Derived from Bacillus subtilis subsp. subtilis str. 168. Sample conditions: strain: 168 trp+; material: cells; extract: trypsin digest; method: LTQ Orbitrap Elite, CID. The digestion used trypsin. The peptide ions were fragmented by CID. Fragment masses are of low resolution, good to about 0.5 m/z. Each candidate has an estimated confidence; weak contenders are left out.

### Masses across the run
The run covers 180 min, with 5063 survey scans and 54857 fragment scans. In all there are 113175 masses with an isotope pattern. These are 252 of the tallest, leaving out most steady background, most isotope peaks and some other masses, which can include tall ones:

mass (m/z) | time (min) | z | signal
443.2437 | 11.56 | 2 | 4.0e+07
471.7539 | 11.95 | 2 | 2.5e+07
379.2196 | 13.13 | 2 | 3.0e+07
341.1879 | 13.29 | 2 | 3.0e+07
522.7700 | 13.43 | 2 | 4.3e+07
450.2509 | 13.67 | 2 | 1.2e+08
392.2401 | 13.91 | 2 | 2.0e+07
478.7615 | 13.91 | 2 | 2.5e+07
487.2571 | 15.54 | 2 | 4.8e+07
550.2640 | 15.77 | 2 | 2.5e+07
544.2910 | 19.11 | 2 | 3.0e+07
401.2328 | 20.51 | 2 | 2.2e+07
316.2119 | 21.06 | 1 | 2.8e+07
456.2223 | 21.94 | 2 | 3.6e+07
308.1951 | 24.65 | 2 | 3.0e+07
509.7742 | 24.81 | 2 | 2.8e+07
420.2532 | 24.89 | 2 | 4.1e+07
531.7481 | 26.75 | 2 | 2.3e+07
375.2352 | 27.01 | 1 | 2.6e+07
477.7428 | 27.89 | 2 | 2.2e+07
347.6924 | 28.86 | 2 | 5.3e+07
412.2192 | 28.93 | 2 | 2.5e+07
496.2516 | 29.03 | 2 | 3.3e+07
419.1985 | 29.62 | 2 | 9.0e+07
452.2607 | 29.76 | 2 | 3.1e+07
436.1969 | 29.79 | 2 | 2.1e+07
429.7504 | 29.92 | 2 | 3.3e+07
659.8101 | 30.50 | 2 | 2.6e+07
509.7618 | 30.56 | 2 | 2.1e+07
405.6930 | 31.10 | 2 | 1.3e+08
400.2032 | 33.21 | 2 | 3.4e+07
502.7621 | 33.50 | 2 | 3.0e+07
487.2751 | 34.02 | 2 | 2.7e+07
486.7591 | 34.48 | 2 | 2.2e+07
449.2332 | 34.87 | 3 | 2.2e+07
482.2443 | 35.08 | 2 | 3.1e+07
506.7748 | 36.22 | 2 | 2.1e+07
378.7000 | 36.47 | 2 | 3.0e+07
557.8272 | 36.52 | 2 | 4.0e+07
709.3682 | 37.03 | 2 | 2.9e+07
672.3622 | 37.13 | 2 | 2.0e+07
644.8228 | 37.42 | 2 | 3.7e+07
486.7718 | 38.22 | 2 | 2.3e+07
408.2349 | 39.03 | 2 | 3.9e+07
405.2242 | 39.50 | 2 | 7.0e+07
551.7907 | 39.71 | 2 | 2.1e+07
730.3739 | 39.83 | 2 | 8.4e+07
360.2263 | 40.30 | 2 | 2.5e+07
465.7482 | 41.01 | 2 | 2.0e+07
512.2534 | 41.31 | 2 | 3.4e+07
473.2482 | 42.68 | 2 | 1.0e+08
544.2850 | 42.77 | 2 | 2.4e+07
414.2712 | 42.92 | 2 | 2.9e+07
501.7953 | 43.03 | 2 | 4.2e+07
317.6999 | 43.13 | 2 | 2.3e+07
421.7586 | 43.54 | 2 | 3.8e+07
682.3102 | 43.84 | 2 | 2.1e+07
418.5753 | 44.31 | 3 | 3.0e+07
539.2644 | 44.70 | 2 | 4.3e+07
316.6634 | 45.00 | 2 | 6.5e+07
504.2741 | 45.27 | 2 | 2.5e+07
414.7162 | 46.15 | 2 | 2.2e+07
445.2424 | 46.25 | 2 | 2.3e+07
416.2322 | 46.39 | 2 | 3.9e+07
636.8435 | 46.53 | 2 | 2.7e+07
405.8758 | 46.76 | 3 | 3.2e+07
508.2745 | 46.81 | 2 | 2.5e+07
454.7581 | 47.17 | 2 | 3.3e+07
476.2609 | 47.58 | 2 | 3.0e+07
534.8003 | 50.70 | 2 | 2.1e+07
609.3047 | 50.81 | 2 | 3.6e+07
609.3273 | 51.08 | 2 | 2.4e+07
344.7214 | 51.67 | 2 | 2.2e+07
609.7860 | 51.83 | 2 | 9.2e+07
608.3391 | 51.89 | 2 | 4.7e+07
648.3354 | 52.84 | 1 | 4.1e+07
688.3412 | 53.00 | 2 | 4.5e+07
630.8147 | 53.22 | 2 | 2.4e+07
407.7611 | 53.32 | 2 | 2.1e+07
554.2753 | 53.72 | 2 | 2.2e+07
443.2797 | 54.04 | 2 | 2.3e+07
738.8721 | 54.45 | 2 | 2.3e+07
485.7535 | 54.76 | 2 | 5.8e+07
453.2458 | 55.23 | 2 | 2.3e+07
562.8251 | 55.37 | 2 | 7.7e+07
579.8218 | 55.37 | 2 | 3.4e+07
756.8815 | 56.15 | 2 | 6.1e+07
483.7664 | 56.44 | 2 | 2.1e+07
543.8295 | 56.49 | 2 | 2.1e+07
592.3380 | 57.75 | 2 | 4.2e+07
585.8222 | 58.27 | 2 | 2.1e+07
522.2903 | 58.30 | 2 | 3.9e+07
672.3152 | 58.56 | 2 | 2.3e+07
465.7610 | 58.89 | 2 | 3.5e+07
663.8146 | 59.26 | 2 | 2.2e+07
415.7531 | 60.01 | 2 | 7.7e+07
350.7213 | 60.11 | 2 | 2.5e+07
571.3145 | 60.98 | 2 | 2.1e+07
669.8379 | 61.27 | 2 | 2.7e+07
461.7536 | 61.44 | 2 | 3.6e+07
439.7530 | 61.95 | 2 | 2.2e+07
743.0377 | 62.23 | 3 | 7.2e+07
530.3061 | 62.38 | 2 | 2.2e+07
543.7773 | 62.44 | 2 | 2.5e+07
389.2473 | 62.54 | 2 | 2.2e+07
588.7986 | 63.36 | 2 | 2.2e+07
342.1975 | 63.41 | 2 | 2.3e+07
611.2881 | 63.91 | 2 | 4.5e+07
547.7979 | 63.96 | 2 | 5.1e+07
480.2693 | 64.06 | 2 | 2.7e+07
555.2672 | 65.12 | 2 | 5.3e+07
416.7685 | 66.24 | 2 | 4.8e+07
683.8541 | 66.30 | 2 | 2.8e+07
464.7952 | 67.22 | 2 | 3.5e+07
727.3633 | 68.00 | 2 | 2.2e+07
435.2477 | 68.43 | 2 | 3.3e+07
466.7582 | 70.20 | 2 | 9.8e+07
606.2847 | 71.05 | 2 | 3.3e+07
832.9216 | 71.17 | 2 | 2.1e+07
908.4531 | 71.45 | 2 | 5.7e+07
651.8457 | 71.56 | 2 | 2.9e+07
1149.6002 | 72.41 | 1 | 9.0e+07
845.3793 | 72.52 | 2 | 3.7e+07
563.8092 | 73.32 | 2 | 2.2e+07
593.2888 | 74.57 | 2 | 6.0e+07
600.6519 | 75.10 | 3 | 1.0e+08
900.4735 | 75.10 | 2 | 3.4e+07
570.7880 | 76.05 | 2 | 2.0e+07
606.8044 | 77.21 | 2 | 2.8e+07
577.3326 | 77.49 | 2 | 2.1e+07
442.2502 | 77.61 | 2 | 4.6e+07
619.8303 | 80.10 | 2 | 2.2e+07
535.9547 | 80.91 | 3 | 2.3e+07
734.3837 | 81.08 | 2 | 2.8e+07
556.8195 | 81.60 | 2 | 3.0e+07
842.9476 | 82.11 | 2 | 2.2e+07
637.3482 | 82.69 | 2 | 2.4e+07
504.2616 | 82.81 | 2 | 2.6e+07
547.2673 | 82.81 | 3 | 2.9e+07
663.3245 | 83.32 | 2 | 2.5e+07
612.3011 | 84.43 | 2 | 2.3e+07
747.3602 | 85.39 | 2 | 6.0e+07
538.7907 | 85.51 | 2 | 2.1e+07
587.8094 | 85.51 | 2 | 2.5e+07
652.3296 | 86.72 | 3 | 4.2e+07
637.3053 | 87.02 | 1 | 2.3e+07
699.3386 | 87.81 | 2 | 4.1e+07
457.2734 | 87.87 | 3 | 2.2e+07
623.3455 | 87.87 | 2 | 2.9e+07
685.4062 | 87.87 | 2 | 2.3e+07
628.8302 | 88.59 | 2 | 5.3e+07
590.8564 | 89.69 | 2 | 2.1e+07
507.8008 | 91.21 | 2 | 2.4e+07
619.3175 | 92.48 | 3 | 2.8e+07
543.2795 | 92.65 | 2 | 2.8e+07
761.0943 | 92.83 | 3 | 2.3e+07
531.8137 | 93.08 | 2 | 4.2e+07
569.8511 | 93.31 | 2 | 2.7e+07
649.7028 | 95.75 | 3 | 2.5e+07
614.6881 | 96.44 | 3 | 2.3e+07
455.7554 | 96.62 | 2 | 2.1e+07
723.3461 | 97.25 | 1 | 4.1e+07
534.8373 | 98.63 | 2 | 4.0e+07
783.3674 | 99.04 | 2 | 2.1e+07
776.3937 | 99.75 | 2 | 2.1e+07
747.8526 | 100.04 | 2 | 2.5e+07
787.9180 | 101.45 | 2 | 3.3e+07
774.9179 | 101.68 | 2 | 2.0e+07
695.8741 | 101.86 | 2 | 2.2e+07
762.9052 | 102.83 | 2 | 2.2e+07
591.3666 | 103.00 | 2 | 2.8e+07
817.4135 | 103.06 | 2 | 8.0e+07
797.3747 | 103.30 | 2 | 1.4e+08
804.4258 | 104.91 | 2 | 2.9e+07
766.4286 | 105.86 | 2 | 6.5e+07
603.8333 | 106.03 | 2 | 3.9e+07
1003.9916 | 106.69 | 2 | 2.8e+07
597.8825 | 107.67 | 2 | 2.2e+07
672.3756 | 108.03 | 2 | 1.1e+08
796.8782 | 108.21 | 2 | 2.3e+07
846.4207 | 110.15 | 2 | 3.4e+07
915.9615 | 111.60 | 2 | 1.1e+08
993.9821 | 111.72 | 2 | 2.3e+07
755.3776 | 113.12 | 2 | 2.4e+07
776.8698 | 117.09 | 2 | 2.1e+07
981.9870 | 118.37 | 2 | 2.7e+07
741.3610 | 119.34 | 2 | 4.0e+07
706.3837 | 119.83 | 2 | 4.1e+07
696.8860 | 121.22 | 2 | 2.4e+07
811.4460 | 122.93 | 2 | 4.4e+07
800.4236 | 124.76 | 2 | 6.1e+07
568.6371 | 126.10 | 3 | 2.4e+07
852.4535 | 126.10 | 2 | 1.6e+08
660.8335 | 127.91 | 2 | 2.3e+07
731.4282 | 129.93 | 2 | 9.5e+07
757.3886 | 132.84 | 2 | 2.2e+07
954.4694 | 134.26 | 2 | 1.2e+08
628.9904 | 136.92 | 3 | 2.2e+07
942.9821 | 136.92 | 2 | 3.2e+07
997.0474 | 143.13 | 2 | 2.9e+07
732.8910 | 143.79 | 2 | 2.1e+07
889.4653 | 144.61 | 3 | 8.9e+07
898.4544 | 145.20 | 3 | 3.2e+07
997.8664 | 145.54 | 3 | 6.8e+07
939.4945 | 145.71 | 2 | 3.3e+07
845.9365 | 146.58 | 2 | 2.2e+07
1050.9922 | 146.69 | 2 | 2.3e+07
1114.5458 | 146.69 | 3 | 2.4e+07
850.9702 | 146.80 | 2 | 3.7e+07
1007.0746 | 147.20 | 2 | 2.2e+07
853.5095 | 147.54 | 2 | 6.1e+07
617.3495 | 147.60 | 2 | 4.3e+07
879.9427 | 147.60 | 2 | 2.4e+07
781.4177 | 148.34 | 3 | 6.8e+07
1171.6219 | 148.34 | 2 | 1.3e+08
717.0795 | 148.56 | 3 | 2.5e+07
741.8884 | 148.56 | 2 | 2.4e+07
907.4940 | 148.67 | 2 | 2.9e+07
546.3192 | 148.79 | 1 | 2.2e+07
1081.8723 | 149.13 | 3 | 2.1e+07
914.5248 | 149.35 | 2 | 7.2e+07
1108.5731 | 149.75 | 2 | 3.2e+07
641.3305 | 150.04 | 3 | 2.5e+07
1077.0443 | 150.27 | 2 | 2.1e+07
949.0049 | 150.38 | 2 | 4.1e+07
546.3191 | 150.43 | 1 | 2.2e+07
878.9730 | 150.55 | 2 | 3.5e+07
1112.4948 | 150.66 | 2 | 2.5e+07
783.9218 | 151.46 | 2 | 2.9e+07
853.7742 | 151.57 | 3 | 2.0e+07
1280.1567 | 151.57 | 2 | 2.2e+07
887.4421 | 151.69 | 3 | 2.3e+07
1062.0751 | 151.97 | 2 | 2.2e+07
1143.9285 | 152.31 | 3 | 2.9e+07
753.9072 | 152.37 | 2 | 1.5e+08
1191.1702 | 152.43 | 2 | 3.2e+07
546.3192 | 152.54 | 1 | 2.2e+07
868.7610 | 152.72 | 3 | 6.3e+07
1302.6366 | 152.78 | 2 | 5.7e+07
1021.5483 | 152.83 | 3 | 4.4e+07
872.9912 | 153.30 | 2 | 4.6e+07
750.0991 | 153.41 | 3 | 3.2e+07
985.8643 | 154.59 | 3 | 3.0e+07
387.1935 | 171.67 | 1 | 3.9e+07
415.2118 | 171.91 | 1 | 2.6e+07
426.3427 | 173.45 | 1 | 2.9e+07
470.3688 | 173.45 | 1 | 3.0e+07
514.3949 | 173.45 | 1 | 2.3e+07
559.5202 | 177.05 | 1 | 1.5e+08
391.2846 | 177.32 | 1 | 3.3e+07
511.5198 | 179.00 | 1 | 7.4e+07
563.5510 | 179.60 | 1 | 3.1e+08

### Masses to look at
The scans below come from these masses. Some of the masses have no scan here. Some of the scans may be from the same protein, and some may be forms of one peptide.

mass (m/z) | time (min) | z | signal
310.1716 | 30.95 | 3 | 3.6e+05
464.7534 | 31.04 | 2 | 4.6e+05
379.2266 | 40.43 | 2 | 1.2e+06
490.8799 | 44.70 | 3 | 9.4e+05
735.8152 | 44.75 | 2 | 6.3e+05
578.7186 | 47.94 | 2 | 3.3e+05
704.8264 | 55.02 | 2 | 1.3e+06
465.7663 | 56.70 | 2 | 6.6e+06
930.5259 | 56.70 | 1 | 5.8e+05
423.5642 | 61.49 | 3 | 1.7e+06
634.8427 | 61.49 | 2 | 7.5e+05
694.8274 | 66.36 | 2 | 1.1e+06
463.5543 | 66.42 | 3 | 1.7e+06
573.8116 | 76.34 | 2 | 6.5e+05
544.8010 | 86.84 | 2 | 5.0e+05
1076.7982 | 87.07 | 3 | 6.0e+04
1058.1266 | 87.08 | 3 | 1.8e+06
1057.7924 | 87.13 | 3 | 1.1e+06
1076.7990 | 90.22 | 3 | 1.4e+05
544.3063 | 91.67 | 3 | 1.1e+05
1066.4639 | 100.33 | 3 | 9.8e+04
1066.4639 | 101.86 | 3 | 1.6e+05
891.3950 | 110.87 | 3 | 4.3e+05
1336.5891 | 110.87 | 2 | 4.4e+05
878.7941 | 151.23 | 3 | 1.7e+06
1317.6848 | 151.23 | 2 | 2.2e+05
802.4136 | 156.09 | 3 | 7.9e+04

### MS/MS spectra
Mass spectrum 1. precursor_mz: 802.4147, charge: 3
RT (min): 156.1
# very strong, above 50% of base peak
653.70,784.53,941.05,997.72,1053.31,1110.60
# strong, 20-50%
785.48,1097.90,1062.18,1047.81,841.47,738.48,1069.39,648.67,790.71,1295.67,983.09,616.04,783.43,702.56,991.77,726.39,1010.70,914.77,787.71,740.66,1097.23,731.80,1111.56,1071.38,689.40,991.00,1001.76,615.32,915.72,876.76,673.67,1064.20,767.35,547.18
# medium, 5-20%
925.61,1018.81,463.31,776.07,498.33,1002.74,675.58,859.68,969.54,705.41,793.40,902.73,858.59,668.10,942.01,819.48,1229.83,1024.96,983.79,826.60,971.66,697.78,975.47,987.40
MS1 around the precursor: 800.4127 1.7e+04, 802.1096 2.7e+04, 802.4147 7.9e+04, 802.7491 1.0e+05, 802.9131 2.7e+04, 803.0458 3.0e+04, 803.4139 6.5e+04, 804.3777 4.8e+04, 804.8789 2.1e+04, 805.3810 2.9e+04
Explained peaks:
y5	498.33
y8	841.47
y11	1110.60
y20++	1071.38
b11	1295.67
b11++	648.67
b18++	983.09
b19++	1018.81
b20++	1069.39
y11 isotope	1111.56
Peptide call: TYELTDFIVNVLGVEDVGATLH
Conf.: 75%
Lower-ranked matches: nothing close

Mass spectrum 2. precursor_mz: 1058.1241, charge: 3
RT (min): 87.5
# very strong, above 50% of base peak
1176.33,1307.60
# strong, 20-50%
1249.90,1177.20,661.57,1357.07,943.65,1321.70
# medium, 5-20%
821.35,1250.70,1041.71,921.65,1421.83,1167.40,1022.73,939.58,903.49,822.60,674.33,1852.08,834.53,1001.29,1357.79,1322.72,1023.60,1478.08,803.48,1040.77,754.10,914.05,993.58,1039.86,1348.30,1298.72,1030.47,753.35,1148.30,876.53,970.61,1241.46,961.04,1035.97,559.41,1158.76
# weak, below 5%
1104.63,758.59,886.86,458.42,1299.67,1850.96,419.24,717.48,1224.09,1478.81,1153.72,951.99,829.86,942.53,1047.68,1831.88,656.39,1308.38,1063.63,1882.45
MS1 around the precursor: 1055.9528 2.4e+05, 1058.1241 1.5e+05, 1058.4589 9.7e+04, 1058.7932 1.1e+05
Explained peaks:
y8	876.53
y10	1153.72
y12	1321.70
y12++	661.57
y15++	834.53
y19++	1063.63
y21++	1176.33
y22++	1249.90
y23++	1307.60
y24++	1357.07
y25++	1421.83
b5	559.41
b6	674.33
b7	821.35
b9	1047.68
b10	1104.63
b26++	1478.08
y23-H2O++	1298.72
y24-H2O++	1348.30
b6-H2O	656.39
b7-H2O	803.48
y12 isotope	1322.72
Peptide call: LGC[Carbamidomethyl]EVDFPEGQIC[Carbamidomethyl]C[Carbamidomethyl]GQ[Deamidated]PAYNSGYVHDAK
Conf.: 60%
Lower-ranked matches: LGC[Carbamidomethyl]EVDFPEGQIC[Carbamidomethyl]C[Carbamidomethyl]GQPAYN[Deamidated]SGYVHDAK (confidence 20%); LGC[Carbamidomethyl]EVDFPEGQ[Deamidated]IC[Carbamidomethyl]C[Carbamidomethyl]GQPAYNSGYVHDAK (confidence 10%)
The fragments leave the site open.

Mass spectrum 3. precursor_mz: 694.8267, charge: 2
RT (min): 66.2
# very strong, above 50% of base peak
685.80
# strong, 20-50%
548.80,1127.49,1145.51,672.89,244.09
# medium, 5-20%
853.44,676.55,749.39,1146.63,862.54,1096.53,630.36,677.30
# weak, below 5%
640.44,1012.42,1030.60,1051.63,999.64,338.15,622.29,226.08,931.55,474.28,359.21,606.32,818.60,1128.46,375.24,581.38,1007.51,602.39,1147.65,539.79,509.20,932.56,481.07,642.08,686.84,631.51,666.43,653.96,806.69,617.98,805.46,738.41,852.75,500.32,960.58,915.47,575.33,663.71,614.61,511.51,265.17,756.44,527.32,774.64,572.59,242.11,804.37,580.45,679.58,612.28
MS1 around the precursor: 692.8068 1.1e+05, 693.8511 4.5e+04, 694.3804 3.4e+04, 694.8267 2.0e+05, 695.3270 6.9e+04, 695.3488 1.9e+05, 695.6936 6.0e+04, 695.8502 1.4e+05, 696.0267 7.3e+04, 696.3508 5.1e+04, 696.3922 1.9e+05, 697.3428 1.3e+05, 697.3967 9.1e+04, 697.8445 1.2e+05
Explained peaks:
y2	244.09
y3	359.21
y4	474.28
y6	749.39
y6++	375.24
y7	862.54
y8	999.64
y9	1096.53
y9++	548.80
y10++	630.36
b5	640.44
b8	1030.60
b9	1145.51
y2-H2O	226.08
b5-H2O	622.29
b8-H2O	1012.42
b9-H2O	1127.49
prec-H2O++	685.80
b9 isotope	1146.63
Peptide call: EYPHLFQDDPK
Conf.: 99%
Lower-ranked matches: nothing close

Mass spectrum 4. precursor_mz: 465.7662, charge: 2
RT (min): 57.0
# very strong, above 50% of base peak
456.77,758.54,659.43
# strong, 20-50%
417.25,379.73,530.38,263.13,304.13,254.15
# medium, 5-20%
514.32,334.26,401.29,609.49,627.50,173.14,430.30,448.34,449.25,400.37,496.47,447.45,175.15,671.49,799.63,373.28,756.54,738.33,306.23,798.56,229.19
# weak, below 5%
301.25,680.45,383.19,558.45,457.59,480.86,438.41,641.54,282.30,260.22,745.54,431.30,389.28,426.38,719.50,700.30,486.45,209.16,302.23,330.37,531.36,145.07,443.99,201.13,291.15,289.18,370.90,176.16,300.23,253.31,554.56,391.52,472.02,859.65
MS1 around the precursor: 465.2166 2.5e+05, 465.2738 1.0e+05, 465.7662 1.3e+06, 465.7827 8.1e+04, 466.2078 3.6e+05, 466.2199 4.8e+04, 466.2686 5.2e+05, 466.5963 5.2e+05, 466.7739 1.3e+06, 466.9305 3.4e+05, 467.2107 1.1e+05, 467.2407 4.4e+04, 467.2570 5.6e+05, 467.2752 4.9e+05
Explained peaks:
y1	175.15
y2	304.13
y3	417.25
y4	530.38
y5	659.43
y5++	330.37
y6	758.54
y6++	379.73
y7++	430.30
b2	173.14
b4	401.29
b5	514.32
b6	627.50
b7	756.54
b3-H2O	254.15
b4-H2O	383.19
b5-H2O	496.47
b6-H2O	609.49
a2	145.07
a4	373.28
prec-H2O++	456.77
y4 isotope	531.36
Peptide call: ATVELLER
Conf.: 99%
Lower-ranked matches: nothing close

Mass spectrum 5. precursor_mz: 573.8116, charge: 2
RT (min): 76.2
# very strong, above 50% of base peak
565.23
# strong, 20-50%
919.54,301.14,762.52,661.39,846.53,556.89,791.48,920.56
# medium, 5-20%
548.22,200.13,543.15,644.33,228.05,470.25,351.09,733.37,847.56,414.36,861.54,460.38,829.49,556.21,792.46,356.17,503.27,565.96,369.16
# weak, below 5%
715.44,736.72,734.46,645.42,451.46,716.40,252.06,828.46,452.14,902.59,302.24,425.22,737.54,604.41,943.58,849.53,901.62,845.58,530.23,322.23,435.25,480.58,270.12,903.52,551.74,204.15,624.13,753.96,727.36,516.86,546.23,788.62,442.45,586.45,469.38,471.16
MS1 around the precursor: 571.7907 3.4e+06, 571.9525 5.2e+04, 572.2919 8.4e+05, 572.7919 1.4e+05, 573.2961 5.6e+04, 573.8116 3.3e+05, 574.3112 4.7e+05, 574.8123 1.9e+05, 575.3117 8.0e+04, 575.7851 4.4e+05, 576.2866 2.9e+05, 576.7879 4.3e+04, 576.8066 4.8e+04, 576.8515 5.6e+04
Explained peaks:
y2	204.15
y3	301.14
y4	414.36
y5	543.15
y6	644.33
y7	791.48
y8	919.54
y8++	460.38
b2	228.05
b3	356.17
b4	503.27
b5	604.41
b6	733.37
b7	846.53
b8	943.58
y8-H2O	901.62
y8-NH3	902.59
b6-H2O	715.44
b7-H2O	828.46
b7-NH3	829.49
a2	200.13
prec-H2O++	565.23
y6 isotope	645.42
b6 isotope	734.46
y7 isotope	792.46
b7 isotope	847.56
y8-NH3 isotope	903.52
y8 isotope	920.56
Peptide call: [Carbamidomethyl]-GLQFTELPGK
Conf.: 60%
Lower-ranked matches: nothing close

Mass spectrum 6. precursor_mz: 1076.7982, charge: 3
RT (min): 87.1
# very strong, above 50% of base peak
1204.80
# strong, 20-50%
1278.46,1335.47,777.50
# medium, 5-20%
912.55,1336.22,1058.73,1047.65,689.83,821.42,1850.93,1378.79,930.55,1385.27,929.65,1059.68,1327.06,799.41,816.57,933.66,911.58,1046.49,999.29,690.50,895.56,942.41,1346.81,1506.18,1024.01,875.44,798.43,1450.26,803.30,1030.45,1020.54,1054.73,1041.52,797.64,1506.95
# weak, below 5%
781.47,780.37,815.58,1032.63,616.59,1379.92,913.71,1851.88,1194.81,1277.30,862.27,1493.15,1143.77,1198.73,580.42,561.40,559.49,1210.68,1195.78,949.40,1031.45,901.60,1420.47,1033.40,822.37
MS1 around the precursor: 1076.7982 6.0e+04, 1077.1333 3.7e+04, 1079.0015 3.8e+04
Explained peaks:
y8	933.66
y9	1047.65
y10	1210.68
y12	1378.79
y12++	689.83
y17++	999.29
y21++	1204.80
y22++	1278.46
y23++	1335.47
y24++	1385.27
b5	559.49
b7	821.42
b16	1850.93
b26++	1506.18
y23-H2O++ or y23-NH3++	1327.06
b7 isotope	822.37
y12 isotope	1379.92
b16 isotope	1851.88
Peptide call: LGC[Carbamidomethyl]EVDFPEGQIC[Carbamidomethyl]C[Carbamidomethyl]GQPAYNSGYVH[Carbamidomethyl]DAK
Conf.: 70%
Lower-ranked matches: LGC[Carbamidomethyl]EVDFPEGQIC[Carbamidomethyl]C[Carbamidomethyl]GQPAYNSGYVHD[Carbamidomethyl]AK (confidence 20%)
The fragments leave the site open.

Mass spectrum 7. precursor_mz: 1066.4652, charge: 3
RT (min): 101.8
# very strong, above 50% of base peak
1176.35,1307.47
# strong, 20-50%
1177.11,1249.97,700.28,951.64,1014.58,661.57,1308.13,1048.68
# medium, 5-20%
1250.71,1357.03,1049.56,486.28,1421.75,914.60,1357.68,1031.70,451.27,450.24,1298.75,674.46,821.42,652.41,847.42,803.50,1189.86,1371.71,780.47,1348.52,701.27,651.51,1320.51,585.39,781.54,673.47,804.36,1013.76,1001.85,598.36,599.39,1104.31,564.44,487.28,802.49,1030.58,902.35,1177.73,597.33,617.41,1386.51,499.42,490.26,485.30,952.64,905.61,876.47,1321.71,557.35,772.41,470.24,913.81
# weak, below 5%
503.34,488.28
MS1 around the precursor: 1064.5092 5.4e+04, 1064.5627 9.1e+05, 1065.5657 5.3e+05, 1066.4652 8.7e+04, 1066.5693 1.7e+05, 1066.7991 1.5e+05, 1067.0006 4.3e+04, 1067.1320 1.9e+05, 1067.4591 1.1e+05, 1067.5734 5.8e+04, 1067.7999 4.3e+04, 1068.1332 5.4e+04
Explained peaks:
y4	470.24
y8	876.47
y12++	661.57
y21++	1176.35
y22++	1249.97
y23++	1307.47
y24++	1357.03
b4	486.28
b5	585.39
b6	700.28
b7	847.42
b12	1371.71
y7-NH3	772.41
b4 isotope	487.28
b6 isotope	701.27
Peptide call: [Delta:H(2)C(2)]-LGC[Carbamidomethyl]EVDFPEGQIC[Carbamidomethyl]C[Carbamidomethyl]GQPAYNSGYVHDAK
Conf.: 35%
Lower-ranked matches: nothing close

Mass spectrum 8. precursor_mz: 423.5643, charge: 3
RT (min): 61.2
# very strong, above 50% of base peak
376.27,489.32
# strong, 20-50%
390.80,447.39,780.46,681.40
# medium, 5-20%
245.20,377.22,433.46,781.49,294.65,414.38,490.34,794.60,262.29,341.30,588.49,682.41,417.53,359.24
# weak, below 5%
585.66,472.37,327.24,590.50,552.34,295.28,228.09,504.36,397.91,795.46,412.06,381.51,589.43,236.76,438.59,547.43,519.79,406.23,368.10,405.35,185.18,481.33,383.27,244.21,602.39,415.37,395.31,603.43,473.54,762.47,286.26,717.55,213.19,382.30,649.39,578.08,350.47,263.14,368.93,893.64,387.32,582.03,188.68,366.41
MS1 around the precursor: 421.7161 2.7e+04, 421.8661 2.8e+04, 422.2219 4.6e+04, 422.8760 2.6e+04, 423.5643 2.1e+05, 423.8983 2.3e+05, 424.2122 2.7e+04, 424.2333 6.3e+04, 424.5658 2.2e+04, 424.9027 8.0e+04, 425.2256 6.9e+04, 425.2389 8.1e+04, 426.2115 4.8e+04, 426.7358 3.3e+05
Explained peaks:
y2	262.29
y3	376.27
y4	489.32
y5	588.49
y5++	294.65
y9++	519.79
b4	481.33
b5	552.34
b6	681.40
b7	780.46
b7++	390.80
b8++	447.39
b9++	504.36
y2-H2O	244.21
y2-NH3 or y4++	245.20
y3 isotope	377.22
y4 isotope	490.34
y5 isotope	589.43
b6 isotope	682.41
b7 isotope	781.49
Peptide call: VMHIAEVLNSR
Conf.: 99%
Lower-ranked matches: nothing close

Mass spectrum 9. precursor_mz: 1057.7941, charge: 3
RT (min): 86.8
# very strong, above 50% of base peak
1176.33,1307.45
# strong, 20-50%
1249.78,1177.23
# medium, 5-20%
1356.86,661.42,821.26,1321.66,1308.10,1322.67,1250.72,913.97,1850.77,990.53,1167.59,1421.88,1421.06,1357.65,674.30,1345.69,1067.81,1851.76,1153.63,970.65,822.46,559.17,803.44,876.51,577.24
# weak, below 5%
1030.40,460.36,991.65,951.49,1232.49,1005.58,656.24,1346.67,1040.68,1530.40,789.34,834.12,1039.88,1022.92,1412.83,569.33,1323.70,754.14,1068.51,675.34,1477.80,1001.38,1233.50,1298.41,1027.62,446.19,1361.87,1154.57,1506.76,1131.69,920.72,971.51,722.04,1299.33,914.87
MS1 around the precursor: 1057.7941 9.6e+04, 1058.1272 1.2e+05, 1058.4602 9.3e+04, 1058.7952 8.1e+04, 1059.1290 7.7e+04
Explained peaks:
y5	569.33
y7	789.34
y8	876.51
y9	990.53
y10	1153.63
y12	1321.66
y12++	661.42
y14	1506.76
y16++	913.97
y17++	970.65
y21++	1176.33
y22++	1249.78
y23++	1307.45
y24++	1356.86
b4	460.36
b5	559.17
b6	674.30
b7	821.26
b11	1232.49
b12	1345.69
b16	1850.77
b6-H2O	656.24
b7-H2O	803.44
b6 isotope	675.34
b7 isotope	822.46
y9 isotope	991.65
y10 isotope	1154.57
b11 isotope	1233.50
y12 isotope	1322.67
b12 isotope	1346.67
b16 isotope	1851.76
Peptide call: LGC[Carbamidomethyl]EVDFPEGQIC[Carbamidomethyl]C[Carbamidomethyl]GQPAYNSGYVHDAK
Conf.: 99%
Lower-ranked matches: nothing close

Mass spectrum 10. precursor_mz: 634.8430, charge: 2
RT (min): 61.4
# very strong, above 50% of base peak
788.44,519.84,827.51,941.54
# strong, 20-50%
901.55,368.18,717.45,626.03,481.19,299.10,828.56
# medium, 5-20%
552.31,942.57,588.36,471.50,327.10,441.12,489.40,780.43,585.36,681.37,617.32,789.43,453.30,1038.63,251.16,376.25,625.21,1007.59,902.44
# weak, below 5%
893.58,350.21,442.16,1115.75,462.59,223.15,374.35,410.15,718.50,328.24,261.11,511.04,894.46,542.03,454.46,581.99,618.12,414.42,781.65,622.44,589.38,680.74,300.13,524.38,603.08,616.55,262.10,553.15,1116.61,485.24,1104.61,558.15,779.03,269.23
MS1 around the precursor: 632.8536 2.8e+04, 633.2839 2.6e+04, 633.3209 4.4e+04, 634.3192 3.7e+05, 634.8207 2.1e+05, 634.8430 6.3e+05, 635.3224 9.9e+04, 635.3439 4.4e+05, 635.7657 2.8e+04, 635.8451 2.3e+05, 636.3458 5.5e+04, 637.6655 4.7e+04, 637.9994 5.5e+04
Same neutral mass as scan 8, at another charge and at about the same time. Recurring here: that scan's b4, b5, b6, b7, y3, y4, y5 and y9++.
Explained peaks:
y3	376.25
y4	489.40
y5	588.36
y6	717.45
y7	788.44
y8	901.55
y9	1038.63
y9++	519.84
y10++	585.36
b3	368.18
b4	481.19
b5	552.31
b6	681.37
b7	780.43
b8	893.58
b9	1007.59
b3-H2O	350.21
a4	453.30
a5	524.38
prec-H2O++	626.03
b5 isotope	553.15
y5 isotope	589.38
y6 isotope	718.50
y7 isotope	789.43
b8 isotope	894.46
y8 isotope	902.44
Peptide call: VMHIAEVLNSR
Conf.: 99%
Lower-ranked matches: nothing close

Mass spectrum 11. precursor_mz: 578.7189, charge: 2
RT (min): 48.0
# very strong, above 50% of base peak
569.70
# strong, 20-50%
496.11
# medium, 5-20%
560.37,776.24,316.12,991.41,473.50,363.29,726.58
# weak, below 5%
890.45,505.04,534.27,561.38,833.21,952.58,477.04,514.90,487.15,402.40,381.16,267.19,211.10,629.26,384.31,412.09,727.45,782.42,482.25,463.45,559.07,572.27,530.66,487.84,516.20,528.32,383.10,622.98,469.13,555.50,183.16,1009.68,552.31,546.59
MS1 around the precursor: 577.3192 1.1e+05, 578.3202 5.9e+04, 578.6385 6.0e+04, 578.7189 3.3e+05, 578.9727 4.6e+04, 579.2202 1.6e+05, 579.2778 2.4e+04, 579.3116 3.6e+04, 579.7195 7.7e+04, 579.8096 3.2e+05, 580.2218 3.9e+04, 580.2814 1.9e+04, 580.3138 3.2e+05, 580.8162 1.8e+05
Explained peaks:
y2	267.19
y4	381.16
b6	776.24
b7	833.21
b8	890.45
b9	991.41
b9++	496.11
y4-H2O	363.29
prec-H2O++	569.70
Peptide call: HNC[Carbamidomethyl]C[Carbamidomethyl]GFGGTF
Conf.: 99%
Lower-ranked matches: nothing close

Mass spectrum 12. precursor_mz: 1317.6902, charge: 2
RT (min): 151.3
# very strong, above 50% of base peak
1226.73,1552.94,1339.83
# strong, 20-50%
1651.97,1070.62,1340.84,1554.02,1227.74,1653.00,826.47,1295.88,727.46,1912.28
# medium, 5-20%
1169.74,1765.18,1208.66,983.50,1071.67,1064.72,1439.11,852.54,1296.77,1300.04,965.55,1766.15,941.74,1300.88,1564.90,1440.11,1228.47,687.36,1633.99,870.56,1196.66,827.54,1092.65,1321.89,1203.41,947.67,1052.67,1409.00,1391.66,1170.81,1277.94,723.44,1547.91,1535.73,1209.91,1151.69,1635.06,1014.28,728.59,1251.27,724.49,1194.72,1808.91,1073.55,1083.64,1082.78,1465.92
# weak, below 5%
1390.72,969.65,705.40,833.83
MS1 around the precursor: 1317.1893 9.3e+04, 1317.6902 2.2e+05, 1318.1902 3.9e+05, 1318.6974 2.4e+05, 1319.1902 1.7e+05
Explained peaks:
y7	727.46
y9	941.74
y10	1070.62
y11	1169.74
y12	1226.73
y13	1339.83
y15	1552.94
y16	1651.97
y17	1765.18
y18	1912.28
y19++	1014.28
b6	723.44
b7	870.56
b8	983.50
b9	1082.78
b10	1196.66
b11	1295.88
b13	1465.92
b14	1564.90
b16	1808.91
y10-H2O	1052.67
y11-H2O	1151.69
y12-H2O	1208.66
y13-H2O	1321.89
y16-H2O	1633.99
y18-H2O++	947.67
b6-H2O	705.40
b7-H2O	852.54
b8-H2O	965.55
b12-H2O	1390.72
b14-NH3	1547.91
y8 or y16++	826.47
b9-H2O or y20++	1064.72
y7 isotope	728.59
y10 isotope	1071.67
y11 isotope	1170.81
y12 isotope	1227.74
b11 isotope	1296.77
y13 isotope	1340.84
y15 isotope	1554.02
y16 isotope	1653.00
y17 isotope	1766.15
Peptide call: TYELTDFIVNVLGVEDVGATLHTK
Conf.: 99%
Lower-ranked matches: nothing close

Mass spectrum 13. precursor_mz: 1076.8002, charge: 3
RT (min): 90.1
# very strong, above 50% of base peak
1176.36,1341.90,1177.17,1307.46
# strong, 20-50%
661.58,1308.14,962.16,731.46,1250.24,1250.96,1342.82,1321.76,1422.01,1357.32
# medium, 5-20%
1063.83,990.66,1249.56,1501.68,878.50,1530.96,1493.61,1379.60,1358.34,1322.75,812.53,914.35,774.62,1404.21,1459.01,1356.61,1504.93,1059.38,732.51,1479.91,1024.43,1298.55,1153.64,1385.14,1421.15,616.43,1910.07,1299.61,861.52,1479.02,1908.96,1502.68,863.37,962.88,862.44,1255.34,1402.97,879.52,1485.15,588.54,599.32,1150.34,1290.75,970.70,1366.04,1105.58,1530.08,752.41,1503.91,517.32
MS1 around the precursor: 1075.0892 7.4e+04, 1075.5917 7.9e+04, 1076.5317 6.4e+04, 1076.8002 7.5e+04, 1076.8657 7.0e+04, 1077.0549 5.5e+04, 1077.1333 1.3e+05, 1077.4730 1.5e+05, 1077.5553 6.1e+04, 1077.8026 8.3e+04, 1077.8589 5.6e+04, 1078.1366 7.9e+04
Explained peaks:
y9	990.66
y10	1153.64
y12	1321.76
y12++	661.58
y16++	914.35
y17++	970.70
y20+++	752.41
y21++	1176.36
y23++	1307.46
y24++	1356.61
y25++	1421.15
y27++	1530.08
b4	517.32
b5	616.43
b6	731.46
b7	878.50
b12	1402.97
b5-NH3	599.32
a5	588.54
b7 isotope	879.52
y12 isotope	1322.75
Peptide call: [Carbamidomethyl]-LGC[Carbamidomethyl]EVDFPEGQIC[Carbamidomethyl]C[Carbamidomethyl]GQPAYNSGYVHDAK
Conf.: 35%
Lower-ranked matches: nothing close

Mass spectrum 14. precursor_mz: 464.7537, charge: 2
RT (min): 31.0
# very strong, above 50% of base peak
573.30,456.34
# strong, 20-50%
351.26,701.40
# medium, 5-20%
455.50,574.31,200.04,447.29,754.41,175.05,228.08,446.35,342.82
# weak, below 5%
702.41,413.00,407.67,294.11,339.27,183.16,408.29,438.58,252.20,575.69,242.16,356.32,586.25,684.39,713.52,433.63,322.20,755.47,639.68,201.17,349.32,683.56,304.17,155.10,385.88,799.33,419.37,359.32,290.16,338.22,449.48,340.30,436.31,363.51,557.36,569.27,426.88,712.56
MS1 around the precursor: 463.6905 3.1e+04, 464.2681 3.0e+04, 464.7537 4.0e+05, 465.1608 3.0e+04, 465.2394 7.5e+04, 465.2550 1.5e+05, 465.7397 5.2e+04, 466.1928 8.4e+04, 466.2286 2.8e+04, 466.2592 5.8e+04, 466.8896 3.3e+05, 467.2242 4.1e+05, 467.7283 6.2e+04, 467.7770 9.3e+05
Explained peaks:
y1	175.05
y4	573.30
y5	701.40
y5++	351.26
y6++	407.67
b2	228.08
b6	754.41
b3-NH3	339.27
a2	200.04
prec-H2O++	455.50
y4 isotope	574.31
y5 isotope	702.41
b6 isotope	755.47
Peptide call: NLKPWDR
Conf.: 99%
Lower-ranked matches: nothing close

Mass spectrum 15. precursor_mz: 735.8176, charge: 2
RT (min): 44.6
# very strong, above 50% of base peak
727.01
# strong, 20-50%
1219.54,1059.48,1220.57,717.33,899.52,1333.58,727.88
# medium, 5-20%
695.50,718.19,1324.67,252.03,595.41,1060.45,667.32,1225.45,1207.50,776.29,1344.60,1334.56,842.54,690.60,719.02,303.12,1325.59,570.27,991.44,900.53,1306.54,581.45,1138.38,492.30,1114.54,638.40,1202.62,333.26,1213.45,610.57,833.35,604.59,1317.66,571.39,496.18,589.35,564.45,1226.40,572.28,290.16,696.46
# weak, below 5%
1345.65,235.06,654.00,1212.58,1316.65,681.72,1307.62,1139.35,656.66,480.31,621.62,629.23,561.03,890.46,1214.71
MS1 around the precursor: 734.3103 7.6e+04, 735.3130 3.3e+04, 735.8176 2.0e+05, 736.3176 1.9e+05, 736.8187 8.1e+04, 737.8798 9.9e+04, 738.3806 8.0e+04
Compared with scan 11, the neutral mass is about 314.20 Da heavier. Recurring here: scan 11's b6, b7, b8 and b9. Shifted by that mass: that scan's y2 to 581.45 (y5 here), y4 to 695.50 (y7 here).
Explained peaks:
y3	333.26
y4	480.31
y5	581.45
y6	638.40
y7	695.50
y8	842.54
y9	899.52
y10	1059.48
y11	1219.54
y12	1333.58
y12++	667.32
b2	252.03
b5	629.23
b6	776.29
b7	833.35
b8	890.46
b9	991.44
b10	1138.38
b11	1225.45
b12	1324.67
y11-NH3	1202.62
y12-NH3	1316.65
b2-NH3	235.06
b11-H2O	1207.50
b12-H2O	1306.54
prec-H2O++	727.01
y7 isotope	696.46
y9 isotope	900.53
y10 isotope	1060.45
b10 isotope	1139.35
y11 isotope	1220.57
b11 isotope	1226.40
b12 isotope	1325.59
y12 isotope	1334.56
Peptide call: HNC[Carbamidomethyl]C[Carbamidomethyl]GFGGTFSVK
Conf.: 99%
Lower-ranked matches: nothing close

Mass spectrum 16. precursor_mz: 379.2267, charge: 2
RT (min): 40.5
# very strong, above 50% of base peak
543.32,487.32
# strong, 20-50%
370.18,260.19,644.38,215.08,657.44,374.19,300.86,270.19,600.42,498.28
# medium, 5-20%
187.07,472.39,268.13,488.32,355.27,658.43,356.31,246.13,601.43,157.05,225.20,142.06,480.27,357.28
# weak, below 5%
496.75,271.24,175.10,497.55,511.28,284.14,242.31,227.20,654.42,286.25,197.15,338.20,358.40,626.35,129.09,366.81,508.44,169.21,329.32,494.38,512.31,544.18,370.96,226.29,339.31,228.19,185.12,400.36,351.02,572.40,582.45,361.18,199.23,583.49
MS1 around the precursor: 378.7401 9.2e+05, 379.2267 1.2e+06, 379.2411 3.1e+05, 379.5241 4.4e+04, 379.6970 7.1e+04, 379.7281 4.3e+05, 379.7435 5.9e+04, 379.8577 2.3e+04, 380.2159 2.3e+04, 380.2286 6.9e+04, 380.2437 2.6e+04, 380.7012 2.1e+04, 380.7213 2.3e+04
Explained peaks:
y2	260.19
y4	472.39
y5	543.32
y6	644.38
b2	215.08
b3	286.25
b5	498.28
y6-H2O	626.35
b2-H2O	197.15
b3-H2O	268.13
b5-H2O	480.27
a2	187.07
a4	355.27
prec-H2O++	370.18
y5 isotope	544.18
Peptide call: ITAPDLK
Conf.: 65%
Lower-ranked matches: nothing close

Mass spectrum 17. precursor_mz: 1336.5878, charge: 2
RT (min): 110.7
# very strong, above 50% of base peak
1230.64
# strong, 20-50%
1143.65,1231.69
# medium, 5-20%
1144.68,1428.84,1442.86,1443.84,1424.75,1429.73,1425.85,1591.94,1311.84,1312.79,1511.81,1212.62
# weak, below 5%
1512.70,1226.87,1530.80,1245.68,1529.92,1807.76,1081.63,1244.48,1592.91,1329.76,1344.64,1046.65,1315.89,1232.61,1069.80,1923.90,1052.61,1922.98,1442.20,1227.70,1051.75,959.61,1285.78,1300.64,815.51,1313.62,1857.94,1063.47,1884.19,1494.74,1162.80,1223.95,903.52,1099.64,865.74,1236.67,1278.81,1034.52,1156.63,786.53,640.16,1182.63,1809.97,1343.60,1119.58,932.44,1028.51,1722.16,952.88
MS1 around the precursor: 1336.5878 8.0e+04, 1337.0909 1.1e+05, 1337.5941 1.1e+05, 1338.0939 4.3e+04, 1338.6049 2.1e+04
Explained peaks:
y6	815.51
y8	959.61
y9	1046.65
y10	1143.65
y11	1230.64
y12	1329.76
y13	1428.84
y14	1591.94
y17	1922.98
b9	1081.63
b12	1442.86
b13	1529.92
b17	1857.94
y11-H2O	1212.62
y12-H2O	1311.84
b12-H2O	1424.75
b13-H2O	1511.81
y10 isotope	1144.68
y11 isotope	1231.69
y13 isotope	1429.73
b12 isotope	1443.84
b13-H2O isotope	1512.70
b13 isotope	1530.80
y14 isotope	1592.91
y17 isotope	1923.90
Peptide call: MIETFQDSEYVVSPSGSC[Carbamidomethyl]TTMFR
Conf.: 99%
Lower-ranked matches: nothing close

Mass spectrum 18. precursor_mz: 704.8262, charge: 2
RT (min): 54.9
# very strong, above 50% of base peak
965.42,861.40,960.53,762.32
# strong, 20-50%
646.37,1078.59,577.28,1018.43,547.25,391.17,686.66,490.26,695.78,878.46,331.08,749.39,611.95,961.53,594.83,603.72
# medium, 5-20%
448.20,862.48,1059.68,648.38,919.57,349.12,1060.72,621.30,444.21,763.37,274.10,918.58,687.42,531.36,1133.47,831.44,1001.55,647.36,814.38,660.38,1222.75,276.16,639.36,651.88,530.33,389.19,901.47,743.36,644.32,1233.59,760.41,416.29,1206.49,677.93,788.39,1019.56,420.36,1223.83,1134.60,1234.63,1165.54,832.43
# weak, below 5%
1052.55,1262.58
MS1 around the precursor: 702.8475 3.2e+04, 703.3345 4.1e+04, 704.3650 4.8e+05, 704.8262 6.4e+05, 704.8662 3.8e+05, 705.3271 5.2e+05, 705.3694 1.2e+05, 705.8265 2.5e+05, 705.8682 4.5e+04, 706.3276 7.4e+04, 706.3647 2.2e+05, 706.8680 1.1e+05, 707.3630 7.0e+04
Explained peaks:
y2	276.16
y3	391.17
y4	490.26
y5	621.30
y6	749.39
y7	878.46
y8	965.42
y9	1078.59
y10	1206.49
y10++	603.72
y11++	639.36
b3	331.08
b4	444.21
b5	531.36
b6	660.38
b7	788.39
b9	1018.43
b10	1133.47
b11	1262.58
y7-NH3	861.40
y10-H2O++	594.83
b8-H2O	901.47
b9-NH3	1001.55
a4	416.29
a7	760.41
prec-H2O++	695.78
y7-NH3 isotope	862.48
b9 isotope	1019.56
b10 isotope	1134.60
Peptide call: MAQISEQMVDEK
Conf.: 99%
Lower-ranked matches: nothing close

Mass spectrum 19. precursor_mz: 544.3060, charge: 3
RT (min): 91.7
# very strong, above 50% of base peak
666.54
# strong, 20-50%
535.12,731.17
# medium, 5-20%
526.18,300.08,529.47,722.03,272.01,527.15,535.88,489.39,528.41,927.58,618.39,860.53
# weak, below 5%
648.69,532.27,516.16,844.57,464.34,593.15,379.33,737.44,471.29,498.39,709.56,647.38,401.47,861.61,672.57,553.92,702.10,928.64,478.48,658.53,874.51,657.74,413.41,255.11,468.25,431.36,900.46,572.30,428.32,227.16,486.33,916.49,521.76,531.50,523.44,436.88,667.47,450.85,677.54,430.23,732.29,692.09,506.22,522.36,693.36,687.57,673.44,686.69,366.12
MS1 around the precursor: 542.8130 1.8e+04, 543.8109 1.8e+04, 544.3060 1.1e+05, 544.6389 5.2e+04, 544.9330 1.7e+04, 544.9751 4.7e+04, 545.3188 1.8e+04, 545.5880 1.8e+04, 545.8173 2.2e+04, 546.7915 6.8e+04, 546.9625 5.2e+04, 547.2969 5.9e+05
Explained peaks:
y4	489.39
y5	618.39
y8	927.58
y8++	464.34
y9++	528.41
y11++	666.54
y12++	731.17
b2	300.08
b7	900.46
y4-H2O	471.29
y12-H2O++	722.03
y8 isotope	928.64
Peptide call: [Carbamidomethyl]-LEFEKPVIELQTK
Conf.: 60%
Lower-ranked matches: LE[Carbamidomethyl]FEKPVIELQTK (confidence 10%)
The fragments leave the site open.

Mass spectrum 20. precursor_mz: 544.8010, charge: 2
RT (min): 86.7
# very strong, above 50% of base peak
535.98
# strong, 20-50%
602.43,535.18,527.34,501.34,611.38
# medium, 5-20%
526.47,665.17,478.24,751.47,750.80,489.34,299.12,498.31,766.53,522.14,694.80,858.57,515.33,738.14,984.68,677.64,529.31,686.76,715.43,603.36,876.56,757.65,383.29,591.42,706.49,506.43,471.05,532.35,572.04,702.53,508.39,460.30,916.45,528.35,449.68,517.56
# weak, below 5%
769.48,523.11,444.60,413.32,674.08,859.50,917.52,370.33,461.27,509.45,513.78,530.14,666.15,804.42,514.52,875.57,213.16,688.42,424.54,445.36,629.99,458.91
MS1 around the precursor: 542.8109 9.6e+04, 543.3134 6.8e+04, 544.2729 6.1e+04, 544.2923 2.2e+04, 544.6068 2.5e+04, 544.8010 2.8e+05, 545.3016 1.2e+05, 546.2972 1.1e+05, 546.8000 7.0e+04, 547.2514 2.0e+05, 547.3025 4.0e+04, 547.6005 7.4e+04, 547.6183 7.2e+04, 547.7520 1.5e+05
Explained peaks: nothing assigned
Peptide call: unassigned

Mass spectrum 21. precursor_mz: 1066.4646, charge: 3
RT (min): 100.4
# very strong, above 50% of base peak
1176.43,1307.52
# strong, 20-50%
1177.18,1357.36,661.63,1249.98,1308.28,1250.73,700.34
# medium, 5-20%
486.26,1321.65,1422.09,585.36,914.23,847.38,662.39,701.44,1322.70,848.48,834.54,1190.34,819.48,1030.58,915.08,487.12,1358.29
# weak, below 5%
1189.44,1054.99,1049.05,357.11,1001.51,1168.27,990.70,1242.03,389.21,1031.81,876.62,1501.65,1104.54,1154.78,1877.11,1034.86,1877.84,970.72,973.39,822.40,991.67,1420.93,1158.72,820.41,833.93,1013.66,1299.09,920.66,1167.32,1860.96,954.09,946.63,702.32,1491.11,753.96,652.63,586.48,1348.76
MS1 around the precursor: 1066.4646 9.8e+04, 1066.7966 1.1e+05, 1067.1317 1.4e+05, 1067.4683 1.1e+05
Against scan 9, the neutral mass is about 26.01 Da heavier. Shared peaks include scan 9's y12, y12++, y16++, y17++, y21++, y22++ and y23++. Moved by the same mass: that scan's b4 to 486.26, b5 to 585.36, b6 to 700.34, b7 to 847.38.
Explained peaks:
y12	1321.65
y12++	661.63
y14++	753.96
y15++	833.93
y16++	914.23
y17++	970.72
y21++	1176.43
y22++	1249.98
y23++	1307.52
b3	357.11
b4	486.26
b5	585.36
b6	700.34
b7	847.38
b19++	1104.54
y9-NH3	973.39
b4 isotope	487.12
b5 isotope	586.48
b6 isotope	701.44
b7 isotope	848.48
y12 isotope	1322.70
Peptide call: [Delta:H(2)C(2)]-LGC[Carbamidomethyl]EVDFPEGQIC[Carbamidomethyl]C[Carbamidomethyl]GQPAYNSGYVHDAK
Conf.: 90%
Lower-ranked matches: nothing close

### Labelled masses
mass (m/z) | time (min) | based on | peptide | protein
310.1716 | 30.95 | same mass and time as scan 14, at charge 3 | NLKPWDR | accA
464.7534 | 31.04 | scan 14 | NLKPWDR | accA
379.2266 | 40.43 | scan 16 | ITAPDLK (uncertain) | accA, if the peptide is right
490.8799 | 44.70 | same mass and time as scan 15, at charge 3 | HNC[Carbamidomethyl]C[Carbamidomethyl]GFGGTFSVK | lutA
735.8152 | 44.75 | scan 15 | HNC[Carbamidomethyl]C[Carbamidomethyl]GFGGTFSVK | lutA
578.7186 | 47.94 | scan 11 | HNC[Carbamidomethyl]C[Carbamidomethyl]GFGGTF | lutA
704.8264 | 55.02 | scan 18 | MAQISEQMVDEK | lutA
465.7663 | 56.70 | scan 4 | ATVELLER | lutA
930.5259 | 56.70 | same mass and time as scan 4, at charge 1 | ATVELLER | lutA
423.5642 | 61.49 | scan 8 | VMHIAEVLNSR | lutA
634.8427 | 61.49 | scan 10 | VMHIAEVLNSR | lutA
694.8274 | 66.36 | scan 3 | EYPHLFQDDPK | lutA
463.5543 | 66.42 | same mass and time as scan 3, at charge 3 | EYPHLFQDDPK | lutA
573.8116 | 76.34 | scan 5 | [Carbamidomethyl]-GLQFTELPGK (uncertain) | lutA, if the peptide is right
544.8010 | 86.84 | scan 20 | unknown | -
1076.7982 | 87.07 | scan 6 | LGC[Carbamidomethyl]EVDFPEGQIC[Carbamidomethyl]C[Carbamidomethyl]GQPAYNSGYVH[Carbamidomethyl]DAK (site uncertain) | lutA
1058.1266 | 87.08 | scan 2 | LGC[Carbamidomethyl]EVDFPEGQIC[Carbamidomethyl]C[Carbamidomethyl]GQ[Deamidated]PAYNSGYVHDAK (site uncertain) | lutA
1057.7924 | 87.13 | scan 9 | LGC[Carbamidomethyl]EVDFPEGQIC[Carbamidomethyl]C[Carbamidomethyl]GQPAYNSGYVHDAK | lutA
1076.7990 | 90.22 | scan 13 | [Carbamidomethyl]-LGC[Carbamidomethyl]EVDFPEGQIC[Carbamidomethyl]C[Carbamidomethyl]GQPAYNSGYVHDAK (only a guess) | lutA, if the peptide is right
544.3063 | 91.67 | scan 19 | [Carbamidomethyl]-LEFEKPVIELQTK (uncertain) | accA, if the peptide is right
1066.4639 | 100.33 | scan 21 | [Delta:H(2)C(2)]-LGC[Carbamidomethyl]EVDFPEGQIC[Carbamidomethyl]C[Carbamidomethyl]GQPAYNSGYVHDAK | lutA
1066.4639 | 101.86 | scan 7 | [Delta:H(2)C(2)]-LGC[Carbamidomethyl]EVDFPEGQIC[Carbamidomethyl]C[Carbamidomethyl]GQPAYNSGYVHDAK (only a guess) | lutA, if the peptide is right
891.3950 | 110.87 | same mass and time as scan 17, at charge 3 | MIETFQDSEYVVSPSGSC[Carbamidomethyl]TTMFR | lutA
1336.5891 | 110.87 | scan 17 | MIETFQDSEYVVSPSGSC[Carbamidomethyl]TTMFR | lutA
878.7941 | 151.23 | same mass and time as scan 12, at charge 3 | TYELTDFIVNVLGVEDVGATLHTK | lutA
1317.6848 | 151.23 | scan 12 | TYELTDFIVNVLGVEDVGATLHTK | lutA
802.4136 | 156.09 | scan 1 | TYELTDFIVNVLGVEDVGATLH (uncertain) | lutA, if the peptide is right

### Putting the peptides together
- Scans 2, 3, 4, 6, 8, 9, 10, 11, 12, 15, 17, 18 and 21: 9 peptides of Lactate utilization protein A (lutA, O07020). These scans cover residues 21-56, 62-95, 107-130, 168-192 and 228-238 of its 238 residues. Scans 1, 5, 7 and 13 may belong here too.